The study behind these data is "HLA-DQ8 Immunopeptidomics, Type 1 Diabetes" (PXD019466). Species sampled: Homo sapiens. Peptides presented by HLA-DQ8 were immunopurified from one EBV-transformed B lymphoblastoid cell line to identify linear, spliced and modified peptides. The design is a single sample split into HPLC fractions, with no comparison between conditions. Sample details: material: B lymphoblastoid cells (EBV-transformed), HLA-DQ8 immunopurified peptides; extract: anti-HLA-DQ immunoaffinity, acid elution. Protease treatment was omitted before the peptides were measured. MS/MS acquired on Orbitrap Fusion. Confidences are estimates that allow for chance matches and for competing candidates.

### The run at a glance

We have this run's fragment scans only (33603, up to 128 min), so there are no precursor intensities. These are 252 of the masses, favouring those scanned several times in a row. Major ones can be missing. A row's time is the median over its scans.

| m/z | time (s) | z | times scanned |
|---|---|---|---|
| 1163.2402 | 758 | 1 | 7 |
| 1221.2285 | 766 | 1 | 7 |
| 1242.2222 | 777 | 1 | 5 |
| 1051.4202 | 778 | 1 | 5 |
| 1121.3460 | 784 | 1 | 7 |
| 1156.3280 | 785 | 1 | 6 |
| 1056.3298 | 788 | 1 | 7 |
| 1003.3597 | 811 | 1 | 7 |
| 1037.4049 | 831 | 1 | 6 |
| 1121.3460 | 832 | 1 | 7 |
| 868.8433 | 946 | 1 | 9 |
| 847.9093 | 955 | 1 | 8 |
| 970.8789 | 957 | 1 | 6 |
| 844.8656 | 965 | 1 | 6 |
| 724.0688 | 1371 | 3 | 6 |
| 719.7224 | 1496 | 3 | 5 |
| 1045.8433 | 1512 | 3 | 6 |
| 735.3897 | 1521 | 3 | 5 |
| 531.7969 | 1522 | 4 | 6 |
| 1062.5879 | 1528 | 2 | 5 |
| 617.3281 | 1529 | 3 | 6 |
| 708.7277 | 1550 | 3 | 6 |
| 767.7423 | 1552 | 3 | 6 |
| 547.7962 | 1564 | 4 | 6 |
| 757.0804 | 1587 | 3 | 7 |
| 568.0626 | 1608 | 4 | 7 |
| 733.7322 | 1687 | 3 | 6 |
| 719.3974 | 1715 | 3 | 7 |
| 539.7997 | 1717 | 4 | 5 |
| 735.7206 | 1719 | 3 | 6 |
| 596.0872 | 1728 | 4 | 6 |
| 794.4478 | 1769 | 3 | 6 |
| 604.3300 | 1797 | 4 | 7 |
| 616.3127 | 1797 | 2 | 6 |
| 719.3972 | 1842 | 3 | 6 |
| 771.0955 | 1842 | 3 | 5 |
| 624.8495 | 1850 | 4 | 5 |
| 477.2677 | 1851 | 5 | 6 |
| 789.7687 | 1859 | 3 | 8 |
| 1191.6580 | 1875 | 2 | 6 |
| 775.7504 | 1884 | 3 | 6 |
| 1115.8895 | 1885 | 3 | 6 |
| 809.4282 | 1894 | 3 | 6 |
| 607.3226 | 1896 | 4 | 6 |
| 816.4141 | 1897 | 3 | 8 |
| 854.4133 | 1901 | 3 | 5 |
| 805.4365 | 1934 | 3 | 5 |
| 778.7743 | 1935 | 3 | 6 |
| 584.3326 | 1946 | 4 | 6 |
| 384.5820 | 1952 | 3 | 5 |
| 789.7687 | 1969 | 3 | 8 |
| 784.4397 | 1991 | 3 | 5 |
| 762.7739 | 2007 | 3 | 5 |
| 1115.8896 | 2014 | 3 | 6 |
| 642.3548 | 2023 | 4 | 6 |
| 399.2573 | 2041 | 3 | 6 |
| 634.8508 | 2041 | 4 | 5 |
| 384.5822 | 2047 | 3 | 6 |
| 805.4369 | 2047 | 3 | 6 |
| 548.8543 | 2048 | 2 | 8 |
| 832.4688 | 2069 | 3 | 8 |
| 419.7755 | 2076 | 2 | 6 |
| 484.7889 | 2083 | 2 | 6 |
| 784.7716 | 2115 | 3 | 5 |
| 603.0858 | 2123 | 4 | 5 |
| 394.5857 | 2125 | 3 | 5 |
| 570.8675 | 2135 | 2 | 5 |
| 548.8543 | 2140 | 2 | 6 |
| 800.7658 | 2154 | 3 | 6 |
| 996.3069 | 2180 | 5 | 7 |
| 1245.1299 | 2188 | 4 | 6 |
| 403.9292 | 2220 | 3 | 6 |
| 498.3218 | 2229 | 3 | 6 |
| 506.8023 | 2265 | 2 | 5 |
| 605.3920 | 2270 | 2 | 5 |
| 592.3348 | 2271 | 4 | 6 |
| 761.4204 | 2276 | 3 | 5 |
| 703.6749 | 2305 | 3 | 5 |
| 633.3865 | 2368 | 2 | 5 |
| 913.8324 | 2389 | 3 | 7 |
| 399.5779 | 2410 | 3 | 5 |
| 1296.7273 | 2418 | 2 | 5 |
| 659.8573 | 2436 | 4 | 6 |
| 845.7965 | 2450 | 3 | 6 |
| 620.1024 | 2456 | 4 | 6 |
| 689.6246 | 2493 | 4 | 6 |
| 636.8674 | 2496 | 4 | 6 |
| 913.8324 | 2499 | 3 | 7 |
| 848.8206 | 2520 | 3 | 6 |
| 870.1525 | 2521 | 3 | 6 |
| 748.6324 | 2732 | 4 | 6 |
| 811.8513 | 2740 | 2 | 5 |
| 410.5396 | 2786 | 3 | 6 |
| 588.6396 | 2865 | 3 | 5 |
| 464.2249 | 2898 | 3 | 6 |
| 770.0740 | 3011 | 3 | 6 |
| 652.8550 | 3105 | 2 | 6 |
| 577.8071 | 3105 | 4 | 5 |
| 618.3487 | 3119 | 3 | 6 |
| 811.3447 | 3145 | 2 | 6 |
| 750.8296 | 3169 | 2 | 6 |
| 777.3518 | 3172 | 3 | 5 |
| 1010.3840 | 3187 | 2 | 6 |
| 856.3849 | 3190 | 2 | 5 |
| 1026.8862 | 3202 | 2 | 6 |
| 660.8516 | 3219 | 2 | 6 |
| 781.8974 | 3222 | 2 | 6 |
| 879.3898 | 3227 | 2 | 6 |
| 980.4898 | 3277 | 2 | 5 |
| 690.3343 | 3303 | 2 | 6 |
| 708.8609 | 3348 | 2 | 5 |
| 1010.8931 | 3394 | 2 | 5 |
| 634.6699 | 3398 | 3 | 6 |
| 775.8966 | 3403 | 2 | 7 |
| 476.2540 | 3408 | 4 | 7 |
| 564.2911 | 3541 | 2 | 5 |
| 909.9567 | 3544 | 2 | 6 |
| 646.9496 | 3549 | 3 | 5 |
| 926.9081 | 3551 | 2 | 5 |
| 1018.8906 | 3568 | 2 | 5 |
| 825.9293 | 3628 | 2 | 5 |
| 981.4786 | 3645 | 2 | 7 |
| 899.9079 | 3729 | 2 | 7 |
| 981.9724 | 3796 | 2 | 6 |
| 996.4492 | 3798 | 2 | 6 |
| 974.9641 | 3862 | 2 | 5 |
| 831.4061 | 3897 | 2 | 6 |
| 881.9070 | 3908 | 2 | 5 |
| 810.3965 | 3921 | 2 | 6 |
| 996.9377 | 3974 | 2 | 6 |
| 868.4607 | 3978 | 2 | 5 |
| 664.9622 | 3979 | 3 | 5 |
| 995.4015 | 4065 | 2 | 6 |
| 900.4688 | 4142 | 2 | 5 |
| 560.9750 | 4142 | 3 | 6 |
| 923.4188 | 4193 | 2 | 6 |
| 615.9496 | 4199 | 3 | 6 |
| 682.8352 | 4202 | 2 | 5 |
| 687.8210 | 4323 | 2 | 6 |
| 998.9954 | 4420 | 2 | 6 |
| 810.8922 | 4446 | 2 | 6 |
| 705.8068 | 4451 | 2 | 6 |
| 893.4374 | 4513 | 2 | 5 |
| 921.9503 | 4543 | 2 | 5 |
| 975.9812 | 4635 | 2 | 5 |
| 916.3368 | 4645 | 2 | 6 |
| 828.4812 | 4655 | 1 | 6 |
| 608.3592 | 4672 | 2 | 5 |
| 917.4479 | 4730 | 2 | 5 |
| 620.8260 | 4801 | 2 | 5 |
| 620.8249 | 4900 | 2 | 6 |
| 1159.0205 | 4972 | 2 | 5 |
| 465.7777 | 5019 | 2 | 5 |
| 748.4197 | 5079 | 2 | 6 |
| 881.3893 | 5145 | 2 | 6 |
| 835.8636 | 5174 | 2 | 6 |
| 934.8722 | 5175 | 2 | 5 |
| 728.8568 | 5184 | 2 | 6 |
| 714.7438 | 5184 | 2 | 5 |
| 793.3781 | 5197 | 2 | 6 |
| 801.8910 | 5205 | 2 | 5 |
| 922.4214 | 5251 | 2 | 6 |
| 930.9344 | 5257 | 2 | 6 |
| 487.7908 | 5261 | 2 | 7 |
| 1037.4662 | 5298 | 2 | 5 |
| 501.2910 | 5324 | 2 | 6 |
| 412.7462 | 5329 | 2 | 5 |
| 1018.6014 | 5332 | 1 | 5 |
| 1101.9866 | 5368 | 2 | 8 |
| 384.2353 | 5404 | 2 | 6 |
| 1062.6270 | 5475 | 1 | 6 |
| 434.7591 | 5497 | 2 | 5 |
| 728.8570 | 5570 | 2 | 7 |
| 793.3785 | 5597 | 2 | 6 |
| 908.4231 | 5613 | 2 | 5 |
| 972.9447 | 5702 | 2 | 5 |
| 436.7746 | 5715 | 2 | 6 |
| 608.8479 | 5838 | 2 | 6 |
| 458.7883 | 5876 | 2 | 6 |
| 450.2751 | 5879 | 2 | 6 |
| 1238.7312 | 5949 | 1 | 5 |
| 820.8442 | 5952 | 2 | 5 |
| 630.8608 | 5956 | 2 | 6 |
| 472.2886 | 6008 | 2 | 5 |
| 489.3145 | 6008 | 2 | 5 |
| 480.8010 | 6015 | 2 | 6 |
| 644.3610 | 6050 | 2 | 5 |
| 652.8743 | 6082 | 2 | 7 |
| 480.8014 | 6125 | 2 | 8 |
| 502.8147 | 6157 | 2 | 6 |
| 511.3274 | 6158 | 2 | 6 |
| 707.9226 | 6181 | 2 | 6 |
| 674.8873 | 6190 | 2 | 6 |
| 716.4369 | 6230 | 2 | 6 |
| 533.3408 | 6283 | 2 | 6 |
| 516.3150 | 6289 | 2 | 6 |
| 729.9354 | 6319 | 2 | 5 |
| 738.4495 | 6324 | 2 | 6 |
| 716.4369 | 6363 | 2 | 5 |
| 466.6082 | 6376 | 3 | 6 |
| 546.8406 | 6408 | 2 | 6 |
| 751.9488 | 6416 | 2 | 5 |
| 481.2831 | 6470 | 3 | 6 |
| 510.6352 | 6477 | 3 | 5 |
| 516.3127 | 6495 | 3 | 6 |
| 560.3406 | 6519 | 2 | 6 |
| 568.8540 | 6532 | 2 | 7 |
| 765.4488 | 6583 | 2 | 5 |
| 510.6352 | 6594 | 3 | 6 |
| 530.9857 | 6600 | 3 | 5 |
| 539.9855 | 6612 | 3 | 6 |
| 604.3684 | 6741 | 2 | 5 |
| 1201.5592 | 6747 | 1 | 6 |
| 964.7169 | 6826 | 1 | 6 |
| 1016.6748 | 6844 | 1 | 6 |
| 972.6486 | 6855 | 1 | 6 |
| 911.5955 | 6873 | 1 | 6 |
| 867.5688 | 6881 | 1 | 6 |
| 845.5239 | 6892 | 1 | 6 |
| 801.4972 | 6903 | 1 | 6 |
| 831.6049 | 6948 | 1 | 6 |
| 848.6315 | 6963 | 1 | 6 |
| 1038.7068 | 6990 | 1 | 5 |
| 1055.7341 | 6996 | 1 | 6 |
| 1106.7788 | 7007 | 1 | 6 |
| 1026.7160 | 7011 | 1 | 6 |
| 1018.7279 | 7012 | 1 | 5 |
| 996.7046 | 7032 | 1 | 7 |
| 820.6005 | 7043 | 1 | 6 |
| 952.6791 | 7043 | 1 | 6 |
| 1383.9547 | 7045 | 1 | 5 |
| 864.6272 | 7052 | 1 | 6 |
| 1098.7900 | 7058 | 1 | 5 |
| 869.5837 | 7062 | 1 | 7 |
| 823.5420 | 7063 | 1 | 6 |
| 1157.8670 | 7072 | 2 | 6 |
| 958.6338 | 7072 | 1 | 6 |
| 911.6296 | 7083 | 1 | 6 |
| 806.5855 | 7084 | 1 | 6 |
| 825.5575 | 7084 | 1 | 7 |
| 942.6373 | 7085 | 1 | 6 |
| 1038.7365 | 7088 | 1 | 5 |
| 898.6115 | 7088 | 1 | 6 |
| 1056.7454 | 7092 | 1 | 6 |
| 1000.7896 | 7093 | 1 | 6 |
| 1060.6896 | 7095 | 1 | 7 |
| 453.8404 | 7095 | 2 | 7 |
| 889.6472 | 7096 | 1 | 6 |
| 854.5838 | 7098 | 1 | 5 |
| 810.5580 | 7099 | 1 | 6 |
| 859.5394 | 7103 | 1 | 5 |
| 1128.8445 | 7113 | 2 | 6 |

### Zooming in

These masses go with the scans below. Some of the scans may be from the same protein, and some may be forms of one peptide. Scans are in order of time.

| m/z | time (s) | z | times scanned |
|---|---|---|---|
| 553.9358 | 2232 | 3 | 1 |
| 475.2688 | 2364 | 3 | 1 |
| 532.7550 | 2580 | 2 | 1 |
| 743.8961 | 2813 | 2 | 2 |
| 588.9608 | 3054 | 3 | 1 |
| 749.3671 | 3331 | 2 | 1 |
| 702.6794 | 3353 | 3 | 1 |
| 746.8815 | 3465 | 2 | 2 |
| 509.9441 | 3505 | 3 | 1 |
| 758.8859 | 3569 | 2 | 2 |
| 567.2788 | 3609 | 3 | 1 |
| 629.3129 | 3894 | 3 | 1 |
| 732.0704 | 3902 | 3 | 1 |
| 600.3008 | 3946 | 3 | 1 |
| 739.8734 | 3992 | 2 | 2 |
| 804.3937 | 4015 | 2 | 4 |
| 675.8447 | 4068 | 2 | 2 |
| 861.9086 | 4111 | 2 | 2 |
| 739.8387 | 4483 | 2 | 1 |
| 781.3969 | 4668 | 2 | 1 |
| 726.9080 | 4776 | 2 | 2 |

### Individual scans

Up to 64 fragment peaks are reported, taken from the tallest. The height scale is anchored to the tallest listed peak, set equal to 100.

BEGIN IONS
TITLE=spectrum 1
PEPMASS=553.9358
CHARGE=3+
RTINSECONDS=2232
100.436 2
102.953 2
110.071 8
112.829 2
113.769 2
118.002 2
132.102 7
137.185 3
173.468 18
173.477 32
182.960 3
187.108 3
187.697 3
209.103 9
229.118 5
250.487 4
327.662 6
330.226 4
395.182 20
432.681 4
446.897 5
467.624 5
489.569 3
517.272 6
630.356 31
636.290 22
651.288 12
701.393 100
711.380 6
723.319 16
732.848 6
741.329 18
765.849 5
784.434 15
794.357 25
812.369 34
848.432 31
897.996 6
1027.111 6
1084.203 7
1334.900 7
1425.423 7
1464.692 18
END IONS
Peak assignments: 110.07 immonium H | 132.10 y(1) | 209.10 int AH | 229.12 y(2)-NH3 | 395.18 b(3) | 630.36 y(5) | 636.29 b(6)-H2O | 651.29 b(12)^2 | 701.39 y(6) | 723.32 b(7)-H2O | 741.33 b(7) | 784.43 y(7)-CH4SO | 794.36 b(8)-H2O | 812.37 b(8) | 848.43 y(7) | 1464.69 b(14)-CH4SO
Interpretation: WAHASTSAM(+15.99)ADRINI (secure)
From: Cathepsin Z (CTSZ, Q9UBR2)

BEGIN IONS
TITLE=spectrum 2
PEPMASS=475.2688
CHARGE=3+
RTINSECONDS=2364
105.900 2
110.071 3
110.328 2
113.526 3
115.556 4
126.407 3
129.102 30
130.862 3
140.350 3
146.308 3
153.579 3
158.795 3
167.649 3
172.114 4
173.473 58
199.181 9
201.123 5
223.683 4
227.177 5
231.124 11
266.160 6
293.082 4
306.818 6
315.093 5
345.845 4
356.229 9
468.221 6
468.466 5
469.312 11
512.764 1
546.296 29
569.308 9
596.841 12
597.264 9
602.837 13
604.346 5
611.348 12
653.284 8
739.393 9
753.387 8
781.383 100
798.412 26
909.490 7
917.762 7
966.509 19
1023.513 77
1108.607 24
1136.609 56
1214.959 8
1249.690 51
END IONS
Peak assignments: 110.07 immonium H | 266.16 b(2) | 468.22 b(4) | 596.84 b(11)^2 | 597.26 b(5) | 753.39 a(7) | 781.38 b(7) | 909.49 b(8) | 1249.69 b(12)
Interpretation: KHSDEALKILGGVG (secure)
From: Tetraspanin-31 (TSPAN31, Q12999)

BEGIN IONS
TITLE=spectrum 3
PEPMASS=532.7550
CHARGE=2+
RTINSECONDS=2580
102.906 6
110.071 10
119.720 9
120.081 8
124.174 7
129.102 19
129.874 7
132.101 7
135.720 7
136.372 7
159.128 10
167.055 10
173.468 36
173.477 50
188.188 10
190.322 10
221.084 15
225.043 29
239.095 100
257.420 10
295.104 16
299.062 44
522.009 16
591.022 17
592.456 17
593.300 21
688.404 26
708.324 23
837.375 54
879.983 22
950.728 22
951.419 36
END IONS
Peak assignments: no ion series assigned
Interpretation: not identified

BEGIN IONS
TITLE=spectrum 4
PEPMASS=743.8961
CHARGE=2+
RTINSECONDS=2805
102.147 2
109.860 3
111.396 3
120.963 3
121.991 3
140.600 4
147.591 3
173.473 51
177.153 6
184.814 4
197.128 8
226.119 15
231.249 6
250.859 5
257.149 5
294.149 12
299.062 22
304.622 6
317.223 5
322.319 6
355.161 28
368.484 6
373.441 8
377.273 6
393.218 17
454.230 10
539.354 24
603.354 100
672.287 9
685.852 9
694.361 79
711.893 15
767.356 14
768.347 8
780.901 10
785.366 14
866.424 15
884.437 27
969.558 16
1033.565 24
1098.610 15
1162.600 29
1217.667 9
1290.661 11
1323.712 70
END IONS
Peak assignments: 197.13 b(2) | 226.12 int PQ | 294.15 y(2) | 355.16 int PQE | 393.22 y(3) | 454.23 b(4) | 539.35 y(5)-CH4SO | 603.35 y(5) | 672.29 int PQESET | 685.85 y(12)-NH3^2 | 694.36 y(12)^2 | 711.89 prec-CH4SO^2 | 866.42 b(8)-H2O | 884.44 b(8) | 969.56 y(9)-CH4SO | 1033.57 y(9) | 1098.61 y(10)-CH4SO | 1162.60 y(10) | 1290.66 y(11) | 1323.71 y(12)-CH4SO
Interpretation: VPQESETIPLVM(+15.99)K (secure)
From: Major histocompatibility complex class I-related protein 1 (MR1, Q95460)

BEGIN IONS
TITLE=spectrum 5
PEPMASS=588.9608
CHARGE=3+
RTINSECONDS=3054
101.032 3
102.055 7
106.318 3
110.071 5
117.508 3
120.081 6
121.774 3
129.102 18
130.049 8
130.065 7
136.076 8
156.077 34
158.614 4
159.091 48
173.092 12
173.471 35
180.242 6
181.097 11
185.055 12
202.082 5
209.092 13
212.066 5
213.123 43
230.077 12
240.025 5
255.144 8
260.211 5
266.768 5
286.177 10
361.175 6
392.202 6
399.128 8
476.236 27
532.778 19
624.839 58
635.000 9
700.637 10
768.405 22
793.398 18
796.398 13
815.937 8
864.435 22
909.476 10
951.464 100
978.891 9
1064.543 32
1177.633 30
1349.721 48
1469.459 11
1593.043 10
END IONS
Peak assignments: 102.06 immonium E | 110.07 immonium H | 156.08 y(1) | 159.09 immonium W | 173.09 int TA | 202.08 a(2) | 212.07 b(2)-H2O | 230.08 b(2) | 255.14 y(2) | 286.18 int TAL | 392.20 y(3) | 399.13 b(3)-NH3 | 476.24 y(9)^2 | 532.78 y(10)^2 | 624.84 y(12)^2 | 768.41 y(14)^2 | 793.40 y(7) | 796.40 b(7)-H2O | 864.44 y(8) | 951.46 y(9) | 1064.54 y(10) | 1177.63 y(11) | 1349.72 y(13)
Interpretation: DNWTALISASKEGHVH (secure)
From: Kinase D-interacting substrate of 220 kDa (KIDINS220, Q9ULH0)

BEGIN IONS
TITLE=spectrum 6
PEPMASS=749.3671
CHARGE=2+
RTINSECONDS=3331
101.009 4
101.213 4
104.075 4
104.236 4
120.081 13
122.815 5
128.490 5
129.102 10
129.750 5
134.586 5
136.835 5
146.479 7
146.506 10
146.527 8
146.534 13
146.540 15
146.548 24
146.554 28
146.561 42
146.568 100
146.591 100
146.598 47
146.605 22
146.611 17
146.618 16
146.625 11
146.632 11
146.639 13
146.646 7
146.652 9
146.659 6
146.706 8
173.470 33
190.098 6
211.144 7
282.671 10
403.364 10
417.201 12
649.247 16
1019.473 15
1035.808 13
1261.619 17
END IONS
Peak assignments: no ion series assigned
Interpretation: no peptide assigned

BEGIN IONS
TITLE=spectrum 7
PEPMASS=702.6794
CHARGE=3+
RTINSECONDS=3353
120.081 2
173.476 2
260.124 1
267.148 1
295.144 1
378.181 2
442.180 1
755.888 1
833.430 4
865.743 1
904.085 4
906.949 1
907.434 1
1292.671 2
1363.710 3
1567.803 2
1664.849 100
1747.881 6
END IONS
Peak assignments: 120.08 immonium F | 267.15 a(2) | 295.14 b(2) | 378.18 b(3)-CH4SO | 442.18 b(3) | 755.89 y(13)^2 | 1292.67 y(11) | 1363.71 y(12) | 1567.80 y(14) | 1664.85 y(15) | 1747.88 y(16)-CH4SO
Interpretation: FFM(+15.99)PGFAPLTSRGSQQYR (probable)
From: Tubulin beta chain (TUBB, P07437) (or a close relative)

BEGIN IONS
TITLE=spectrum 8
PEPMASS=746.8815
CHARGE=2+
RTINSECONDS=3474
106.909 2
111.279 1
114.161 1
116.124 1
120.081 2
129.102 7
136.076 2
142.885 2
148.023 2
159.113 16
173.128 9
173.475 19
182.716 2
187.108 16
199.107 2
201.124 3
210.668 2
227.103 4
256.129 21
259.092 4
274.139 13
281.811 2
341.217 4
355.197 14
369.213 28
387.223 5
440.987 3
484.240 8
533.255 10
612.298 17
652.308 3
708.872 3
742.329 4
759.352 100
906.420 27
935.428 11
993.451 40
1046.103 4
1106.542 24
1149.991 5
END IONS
Peak assignments: 120.08 immonium F | 159.11 a(2) | 173.13 int SI-CO | 187.11 b(2) | 199.11 int PE-CO | 201.12 int SI | 227.10 int PE | 256.13 b(3)-H2O | 259.09 y(2)-NH3 | 274.14 b(3) | 355.20 int PEK | 369.21 b(4)-H2O | 387.22 b(4) | 484.24 int PEKE | 533.26 y(4) | 612.30 int PEKEQ | 742.33 y(6)-NH3 | 759.35 y(6) | 906.42 y(7) | 993.45 y(8) | 1106.54 y(9)
Interpretation: SVSIISFPEKEQE (secure)
From: Interferon gamma receptor 2 (IFNGR2, P38484)

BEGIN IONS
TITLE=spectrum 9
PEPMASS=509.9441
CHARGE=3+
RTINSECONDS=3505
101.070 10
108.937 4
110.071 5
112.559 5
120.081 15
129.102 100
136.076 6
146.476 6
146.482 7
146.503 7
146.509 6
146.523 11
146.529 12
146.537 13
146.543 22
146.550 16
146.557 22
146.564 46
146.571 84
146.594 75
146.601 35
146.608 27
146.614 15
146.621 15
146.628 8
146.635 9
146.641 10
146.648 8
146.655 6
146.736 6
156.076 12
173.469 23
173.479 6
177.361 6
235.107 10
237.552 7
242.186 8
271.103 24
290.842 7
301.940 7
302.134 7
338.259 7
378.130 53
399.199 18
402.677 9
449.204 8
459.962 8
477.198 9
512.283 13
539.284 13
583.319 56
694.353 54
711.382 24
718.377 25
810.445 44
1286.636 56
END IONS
Peak assignments: 101.07 immonium Q | 110.07 immonium H | 120.08 immonium F | 156.08 y(1) | 242.19 b(2) | 271.10 y(2) | 378.13 int FDD | 399.20 y(3) | 477.20 int FDDV | 512.28 y(4) | 583.32 y(5) | 694.35 y(6)-NH3 | 711.38 y(6) | 718.38 b(6) | 810.45 y(7) | 1286.64 y(11)
Interpretation: IKFDDVVQAIKDH (secure)
From: 1-phosphatidylinositol 4,5-bisphosphate phosphodiesterase gamma-2 (PLCG2, P16885)

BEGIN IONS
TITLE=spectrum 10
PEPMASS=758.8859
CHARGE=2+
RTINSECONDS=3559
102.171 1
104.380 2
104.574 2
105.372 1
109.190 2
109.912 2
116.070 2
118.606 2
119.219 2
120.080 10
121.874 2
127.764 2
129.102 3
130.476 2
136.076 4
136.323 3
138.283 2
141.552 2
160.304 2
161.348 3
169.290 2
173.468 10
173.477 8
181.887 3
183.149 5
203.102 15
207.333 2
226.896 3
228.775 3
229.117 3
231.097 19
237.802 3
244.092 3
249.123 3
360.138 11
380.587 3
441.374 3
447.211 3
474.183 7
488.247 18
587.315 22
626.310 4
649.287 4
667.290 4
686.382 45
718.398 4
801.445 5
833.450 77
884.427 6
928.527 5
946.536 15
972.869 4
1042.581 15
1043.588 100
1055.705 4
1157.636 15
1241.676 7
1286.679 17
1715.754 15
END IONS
Peak assignments: 116.07 y(1) | 120.08 immonium F | 203.10 a(2) | 231.10 b(2) | 244.09 int EN | 360.14 b(3) | 474.18 b(4) | 488.25 y(4) | 587.32 y(5) | 667.29 b(6)-NH3 | 686.38 y(6) | 833.45 y(7) | 928.53 y(8)-H2O | 946.54 y(8) | 1043.59 y(9) | 1157.64 y(10) | 1286.68 y(11)
Interpretation: TEENPIFVVSREP (secure)
From: Serine/threonine-protein kinase TBK1 (TBK1, Q9UHD2)

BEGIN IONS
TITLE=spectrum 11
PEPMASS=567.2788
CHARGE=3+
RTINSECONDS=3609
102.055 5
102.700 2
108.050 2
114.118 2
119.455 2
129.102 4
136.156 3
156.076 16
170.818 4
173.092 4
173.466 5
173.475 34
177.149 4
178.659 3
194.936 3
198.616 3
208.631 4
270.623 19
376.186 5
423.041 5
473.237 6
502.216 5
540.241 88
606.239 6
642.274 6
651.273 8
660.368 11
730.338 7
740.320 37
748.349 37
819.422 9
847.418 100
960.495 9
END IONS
Peak assignments: 102.06 immonium E | 156.08 y(1) | 270.62 y(5)^2 | 376.19 int IDF | 540.24 y(5) | 651.27 y(6)-H2O | 730.34 b(6)-H2O | 740.32 y(7) | 748.35 b(6) | 819.42 a(7) | 847.42 b(7) | 960.50 b(8)
Interpretation: KIDFEDVIAEPEGTH (probable)
From: Caveolin-1 (CAV1, Q03135)

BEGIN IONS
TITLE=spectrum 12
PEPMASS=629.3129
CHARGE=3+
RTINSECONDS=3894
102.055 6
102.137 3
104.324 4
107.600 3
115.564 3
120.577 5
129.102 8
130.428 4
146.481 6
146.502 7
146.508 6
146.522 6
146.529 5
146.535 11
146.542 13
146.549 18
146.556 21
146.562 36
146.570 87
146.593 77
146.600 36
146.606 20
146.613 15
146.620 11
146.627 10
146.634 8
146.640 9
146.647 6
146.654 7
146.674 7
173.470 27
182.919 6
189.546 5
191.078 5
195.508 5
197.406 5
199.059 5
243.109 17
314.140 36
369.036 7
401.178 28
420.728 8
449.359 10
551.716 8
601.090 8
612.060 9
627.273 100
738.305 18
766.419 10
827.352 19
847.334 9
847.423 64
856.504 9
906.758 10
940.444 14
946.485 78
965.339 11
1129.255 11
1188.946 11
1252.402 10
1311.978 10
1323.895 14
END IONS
Peak assignments: 102.06 immonium E | 243.11 y(2) | 314.14 y(6)^2 | 401.18 y(4) | 627.27 y(6) | 738.31 y(7)-H2O | 827.35 y(8) | 847.42 b(7) | 940.44 y(9) | 946.49 b(8)
Interpretation: VKIDFEDVIAEPEGTHS (probable)
From: Caveolin-1 (CAV1, Q03135)

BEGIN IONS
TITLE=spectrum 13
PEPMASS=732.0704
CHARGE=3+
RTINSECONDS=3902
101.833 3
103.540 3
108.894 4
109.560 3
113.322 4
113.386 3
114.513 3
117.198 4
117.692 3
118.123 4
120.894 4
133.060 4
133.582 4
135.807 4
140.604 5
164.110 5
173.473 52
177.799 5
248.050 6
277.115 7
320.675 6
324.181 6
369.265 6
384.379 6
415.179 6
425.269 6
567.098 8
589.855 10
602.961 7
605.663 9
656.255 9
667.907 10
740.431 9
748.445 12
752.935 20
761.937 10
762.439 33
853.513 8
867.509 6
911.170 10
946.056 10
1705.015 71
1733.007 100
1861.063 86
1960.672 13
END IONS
Peak assignments: 133.06 y(1) | 277.12 y(3) | 589.86 b(10)^2 | 667.91 b(12)^2 | 752.94 b(14)-H2O^2 | 761.94 b(14)^2 | 1705.02 a(16) | 1733.01 b(16) | 1861.06 b(17)
Interpretation: RDLSRLPQLVGVSTPLQGGSN (probable)
From: Beta-1,4-galactosyltransferase 1 (B4GALT1, P15291)

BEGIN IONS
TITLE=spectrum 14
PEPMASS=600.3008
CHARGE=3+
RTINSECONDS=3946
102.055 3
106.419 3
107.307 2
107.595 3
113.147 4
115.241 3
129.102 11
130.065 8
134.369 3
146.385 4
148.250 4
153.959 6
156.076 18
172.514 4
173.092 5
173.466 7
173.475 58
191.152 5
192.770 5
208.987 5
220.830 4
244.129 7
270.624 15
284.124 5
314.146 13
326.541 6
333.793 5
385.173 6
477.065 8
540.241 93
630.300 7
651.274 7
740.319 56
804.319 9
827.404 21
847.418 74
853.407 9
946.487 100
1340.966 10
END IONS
Against scan 12, the neutral mass is about 87.04 Da lighter. Recurring here: that scan's b(7) and b(8). Moved by the same mass, divided by the ion's charge: that scan's y(2) to 156.08 (y(1) here), y(4) to 314.15 (y(3) here), y(6) to 540.24 (y(5) here), y(6)^2 to 270.62 (y(5)^2 here), y(8) to 740.32 (y(7) here).
Peak assignments: 102.06 immonium E | 156.08 y(1) | 270.62 y(5)^2 | 284.12 int PEG | 314.15 y(3) | 385.17 int PEGT | 540.24 y(5) | 651.27 y(6)-H2O | 740.32 y(7) | 847.42 b(7) | 853.41 y(8) | 946.49 b(8)
Interpretation: VKIDFEDVIAEPEGTH (probable)
From: Caveolin-1 (CAV1, Q03135)

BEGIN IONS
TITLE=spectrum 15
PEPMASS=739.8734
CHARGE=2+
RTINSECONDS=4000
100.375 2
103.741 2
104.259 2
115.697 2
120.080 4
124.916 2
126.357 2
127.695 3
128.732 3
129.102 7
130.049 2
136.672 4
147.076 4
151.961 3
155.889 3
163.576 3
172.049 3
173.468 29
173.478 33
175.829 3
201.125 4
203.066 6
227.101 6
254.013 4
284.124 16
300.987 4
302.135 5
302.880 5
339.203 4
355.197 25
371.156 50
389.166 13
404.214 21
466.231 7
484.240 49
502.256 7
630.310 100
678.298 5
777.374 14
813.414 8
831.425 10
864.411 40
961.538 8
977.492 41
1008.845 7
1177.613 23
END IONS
Peak assignments: 120.08 immonium F | 130.05 y(1)-NH3 | 147.08 y(1) | 201.13 int SI | 203.07 b(2) | 227.10 int PE | 284.12 b(3)-H2O | 302.14 b(3) | 355.20 int PEK | 371.16 b(4)-H2O | 389.17 b(4) | 404.21 y(3) | 484.24 b(5)-H2O | 502.26 b(5) | 630.31 y(5) | 777.37 y(6) | 831.43 b(8)-H2O | 864.41 y(7) | 977.49 y(8) | 1177.61 y(10)
Interpretation: DSVSIISFPEKEQ (secure)
From: Interferon gamma receptor 2 (IFNGR2, P38484)

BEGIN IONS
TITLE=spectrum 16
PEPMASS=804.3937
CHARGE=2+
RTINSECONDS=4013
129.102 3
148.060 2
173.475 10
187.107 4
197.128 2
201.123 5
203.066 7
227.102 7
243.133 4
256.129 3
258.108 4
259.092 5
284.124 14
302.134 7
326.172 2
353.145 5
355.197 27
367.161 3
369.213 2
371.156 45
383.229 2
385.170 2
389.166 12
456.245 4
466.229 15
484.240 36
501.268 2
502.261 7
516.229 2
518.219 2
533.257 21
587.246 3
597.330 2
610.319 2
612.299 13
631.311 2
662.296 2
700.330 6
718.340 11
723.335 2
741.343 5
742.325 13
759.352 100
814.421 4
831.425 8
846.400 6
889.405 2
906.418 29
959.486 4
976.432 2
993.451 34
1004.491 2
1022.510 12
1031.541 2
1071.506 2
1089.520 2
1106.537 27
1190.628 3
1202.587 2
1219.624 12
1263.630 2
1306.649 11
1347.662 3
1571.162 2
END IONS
Against scan 8, this peptide measures about 115.02 Da heavier. The peaks in common include scan 8's y(4), y(6), y(7), y(8) and y(9). Shifted by that mass: that scan's b(2) to 302.13 (b(3) here), b(3) to 389.17 (b(4) here).
Peak assignments: 148.06 y(1) | 187.11 int SV | 201.12 int SI | 203.07 b(2) | 227.10 int PE | 258.11 y(2)-H2O | 259.09 y(2)-NH3 | 284.12 b(3)-H2O | 302.13 b(3) | 355.20 int PEK | 371.16 b(4)-H2O | 389.17 b(4) | 484.24 b(5)-H2O | 516.23 y(4)-NH3 | 533.26 y(4) | 597.33 b(6)-H2O | 610.32 y(10)^2 | 612.30 int PEKEQ | 662.30 y(5) | 741.34 y(6)-H2O | 742.33 y(6)-NH3 | 759.35 y(6) | 831.43 b(8)-H2O | 906.42 y(7) | 976.43 y(8)-NH3 | 993.45 y(8) | 1089.52 y(9)-NH3 | 1106.54 y(9) | 1202.59 y(10)-NH3 | 1219.62 y(10) | 1306.65 y(11)
Interpretation: DSVSIISFPEKEQE (secure)
From: Interferon gamma receptor 2 (IFNGR2, P38484)

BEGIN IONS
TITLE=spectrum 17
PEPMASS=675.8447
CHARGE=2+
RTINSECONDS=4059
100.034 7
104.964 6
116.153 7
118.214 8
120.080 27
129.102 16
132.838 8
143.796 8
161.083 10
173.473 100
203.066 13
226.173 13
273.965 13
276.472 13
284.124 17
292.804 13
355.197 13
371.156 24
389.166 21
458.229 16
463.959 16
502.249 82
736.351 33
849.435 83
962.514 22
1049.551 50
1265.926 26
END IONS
Compared with scan 15, this peptide measures about 128.06 Da lighter. Shared peaks include scan 15's b(2), b(4) and b(5). Shifted by that mass: scan 15's y(7) to 736.35 (y(6) here), y(10) to 1049.55 (y(9) here).
Peak assignments: 120.08 immonium F | 203.07 b(2) | 284.12 b(3)-H2O | 355.20 int PEK | 371.16 b(4)-H2O | 389.17 b(4) | 502.25 b(5) | 736.35 y(6) | 849.44 b(8) | 962.51 y(8) | 1049.55 y(9)
Interpretation: DSVSIISFPEKE (secure)
From: Interferon gamma receptor 2 (IFNGR2, P38484)

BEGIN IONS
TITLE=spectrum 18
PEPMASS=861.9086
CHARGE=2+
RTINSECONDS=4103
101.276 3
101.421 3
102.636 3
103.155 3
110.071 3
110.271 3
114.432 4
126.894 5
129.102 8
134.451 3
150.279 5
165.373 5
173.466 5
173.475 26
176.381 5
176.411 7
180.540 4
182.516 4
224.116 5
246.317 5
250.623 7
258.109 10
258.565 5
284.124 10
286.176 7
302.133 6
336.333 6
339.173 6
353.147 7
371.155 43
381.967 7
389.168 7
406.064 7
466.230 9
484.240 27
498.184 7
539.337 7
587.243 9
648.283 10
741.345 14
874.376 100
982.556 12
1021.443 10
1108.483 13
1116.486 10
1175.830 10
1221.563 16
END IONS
Against scan 16, the neutral mass is about 115.03 Da heavier. Shared peaks include that scan's b(3) and b(4). Shifted by that mass: that scan's y(4) to 648.28 (y(5) here), y(6) to 874.38 (y(7) here), y(7) to 1021.44 (y(8) here), y(8) to 1108.48 (y(9) here), y(9) to 1221.56 (y(10) here).
Peak assignments: 258.11 int EQ | 284.12 b(3)-H2O | 302.13 b(3) | 371.16 b(4)-H2O | 389.17 b(4) | 484.24 b(5)-H2O | 648.28 y(5) | 741.35 int PEKEQE | 874.38 y(7) | 1021.44 y(8) | 1108.48 y(9) | 1221.56 y(10)
Interpretation: DSVSIISFPEKEQED (secure)
From: Interferon gamma receptor 2 (IFNGR2, P38484)

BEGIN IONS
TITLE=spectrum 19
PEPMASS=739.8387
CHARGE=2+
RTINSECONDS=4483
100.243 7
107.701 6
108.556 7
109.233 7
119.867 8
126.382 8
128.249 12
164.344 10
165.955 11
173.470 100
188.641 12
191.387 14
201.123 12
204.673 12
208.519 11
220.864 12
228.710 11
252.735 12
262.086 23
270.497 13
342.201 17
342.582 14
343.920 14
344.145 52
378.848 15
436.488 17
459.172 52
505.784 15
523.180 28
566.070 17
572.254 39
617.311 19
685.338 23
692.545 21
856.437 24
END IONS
Peak assignments: 201.12 a(2) | 342.20 int IDL | 344.15 b(3) | 459.17 int DDID | 523.18 y(4) | 572.25 b(5) | 685.34 b(6)
Interpretation: IDDIDLISANM(+15.99)EN (probable)
From: Serine palmitoyltransferase 1 (SPTLC1, O15269)

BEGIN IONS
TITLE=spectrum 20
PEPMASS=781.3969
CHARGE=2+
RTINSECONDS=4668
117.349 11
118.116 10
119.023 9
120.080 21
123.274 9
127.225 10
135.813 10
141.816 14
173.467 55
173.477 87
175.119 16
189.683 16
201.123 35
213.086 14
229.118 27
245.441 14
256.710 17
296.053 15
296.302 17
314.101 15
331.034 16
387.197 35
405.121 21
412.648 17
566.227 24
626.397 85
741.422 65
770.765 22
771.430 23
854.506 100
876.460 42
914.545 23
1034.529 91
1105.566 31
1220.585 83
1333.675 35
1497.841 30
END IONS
Peak assignments: 175.12 y(1) | 201.12 a(2) | 229.12 b(2) | 387.20 y(3) | 876.46 y(7) | 1034.53 y(9) | 1105.57 y(10) | 1220.59 y(11) | 1333.68 y(12)
Interpretation: DLLDAGTYVNIPDR (secure)
From: Kinase D-interacting substrate of 220 kDa (KIDINS220, Q9ULH0)

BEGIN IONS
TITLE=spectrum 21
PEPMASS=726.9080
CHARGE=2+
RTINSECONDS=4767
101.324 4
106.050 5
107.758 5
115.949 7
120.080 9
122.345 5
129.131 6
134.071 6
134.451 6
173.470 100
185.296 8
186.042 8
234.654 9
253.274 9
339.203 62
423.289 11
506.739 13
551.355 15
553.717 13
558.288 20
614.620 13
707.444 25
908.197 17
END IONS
Peak assignments: 106.05 y(1) | 339.20 b(3) | 551.36 b(5) | 558.29 y(6) | 707.44 b(7)
Interpretation: LPQLVGVSTPLQGGS (probable)
From: Beta-1,4-galactosyltransferase 1 (B4GALT1, P15291)

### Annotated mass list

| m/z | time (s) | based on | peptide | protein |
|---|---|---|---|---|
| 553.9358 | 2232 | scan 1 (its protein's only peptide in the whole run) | WAHASTSAM(+15.99)ADRINI | CTSZ (rests on one peptide) |
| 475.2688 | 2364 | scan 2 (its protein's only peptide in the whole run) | KHSDEALKILGGVG | TSPAN31 (rests on one peptide) |
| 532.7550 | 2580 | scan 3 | unknown | - |
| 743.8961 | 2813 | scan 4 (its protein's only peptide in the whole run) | VPQESETIPLVM(+15.99)K | MR1 (rests on one peptide) |
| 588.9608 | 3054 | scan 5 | DNWTALISASKEGHVH | KIDINS220 |
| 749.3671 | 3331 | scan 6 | unknown | - |
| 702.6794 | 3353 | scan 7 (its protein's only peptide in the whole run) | FFM(+15.99)PGFAPLTSRGSQQYR | TUBB (or a close relative) (rests on one peptide) |
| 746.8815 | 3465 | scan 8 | SVSIISFPEKEQE | IFNGR2 |
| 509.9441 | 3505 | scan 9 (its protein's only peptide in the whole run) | IKFDDVVQAIKDH | PLCG2 (rests on one peptide) |
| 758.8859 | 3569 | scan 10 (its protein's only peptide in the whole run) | TEENPIFVVSREP | TBK1 (rests on one peptide) |
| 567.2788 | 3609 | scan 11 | KIDFEDVIAEPEGTH | CAV1 |
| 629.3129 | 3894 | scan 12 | VKIDFEDVIAEPEGTHS | CAV1 |
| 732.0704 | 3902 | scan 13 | RDLSRLPQLVGVSTPLQGGSN | B4GALT1 |
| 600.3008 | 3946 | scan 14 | VKIDFEDVIAEPEGTH | CAV1 |
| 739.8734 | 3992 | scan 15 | DSVSIISFPEKEQ | IFNGR2 |
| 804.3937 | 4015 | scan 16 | DSVSIISFPEKEQE | IFNGR2 |
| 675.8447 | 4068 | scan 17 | DSVSIISFPEKE | IFNGR2 |
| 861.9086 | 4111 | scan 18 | DSVSIISFPEKEQED | IFNGR2 |
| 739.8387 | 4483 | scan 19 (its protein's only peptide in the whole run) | IDDIDLISANM(+15.99)EN | SPTLC1 (rests on one peptide) |
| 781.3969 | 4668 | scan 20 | DLLDAGTYVNIPDR | KIDINS220 |
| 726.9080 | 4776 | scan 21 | LPQLVGVSTPLQGGS | B4GALT1 |

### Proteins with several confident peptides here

- Scans 5 and 20: 2 peptides of Kinase D-interacting substrate of 220 kDa (KIDINS220, Q9ULH0). These scans cover residues 70-85 and 254-267 of its 1771 residues.
- Scans 8, 15, 16, 17 and 18: 5 peptides of Interferon gamma receptor 2 (IFNGR2, P38484). These scans cover residues 318-332 of its 337 residues.
- Scans 11, 12 and 14: 3 peptides of Caveolin-1 (CAV1, Q03135). These scans cover residues 64-80 of its 178 residues.
- Scans 13 and 21: 2 peptides of Beta-1,4-galactosyltransferase 1 (B4GALT1, P15291). These scans cover residues 45-65 of its 398 residues.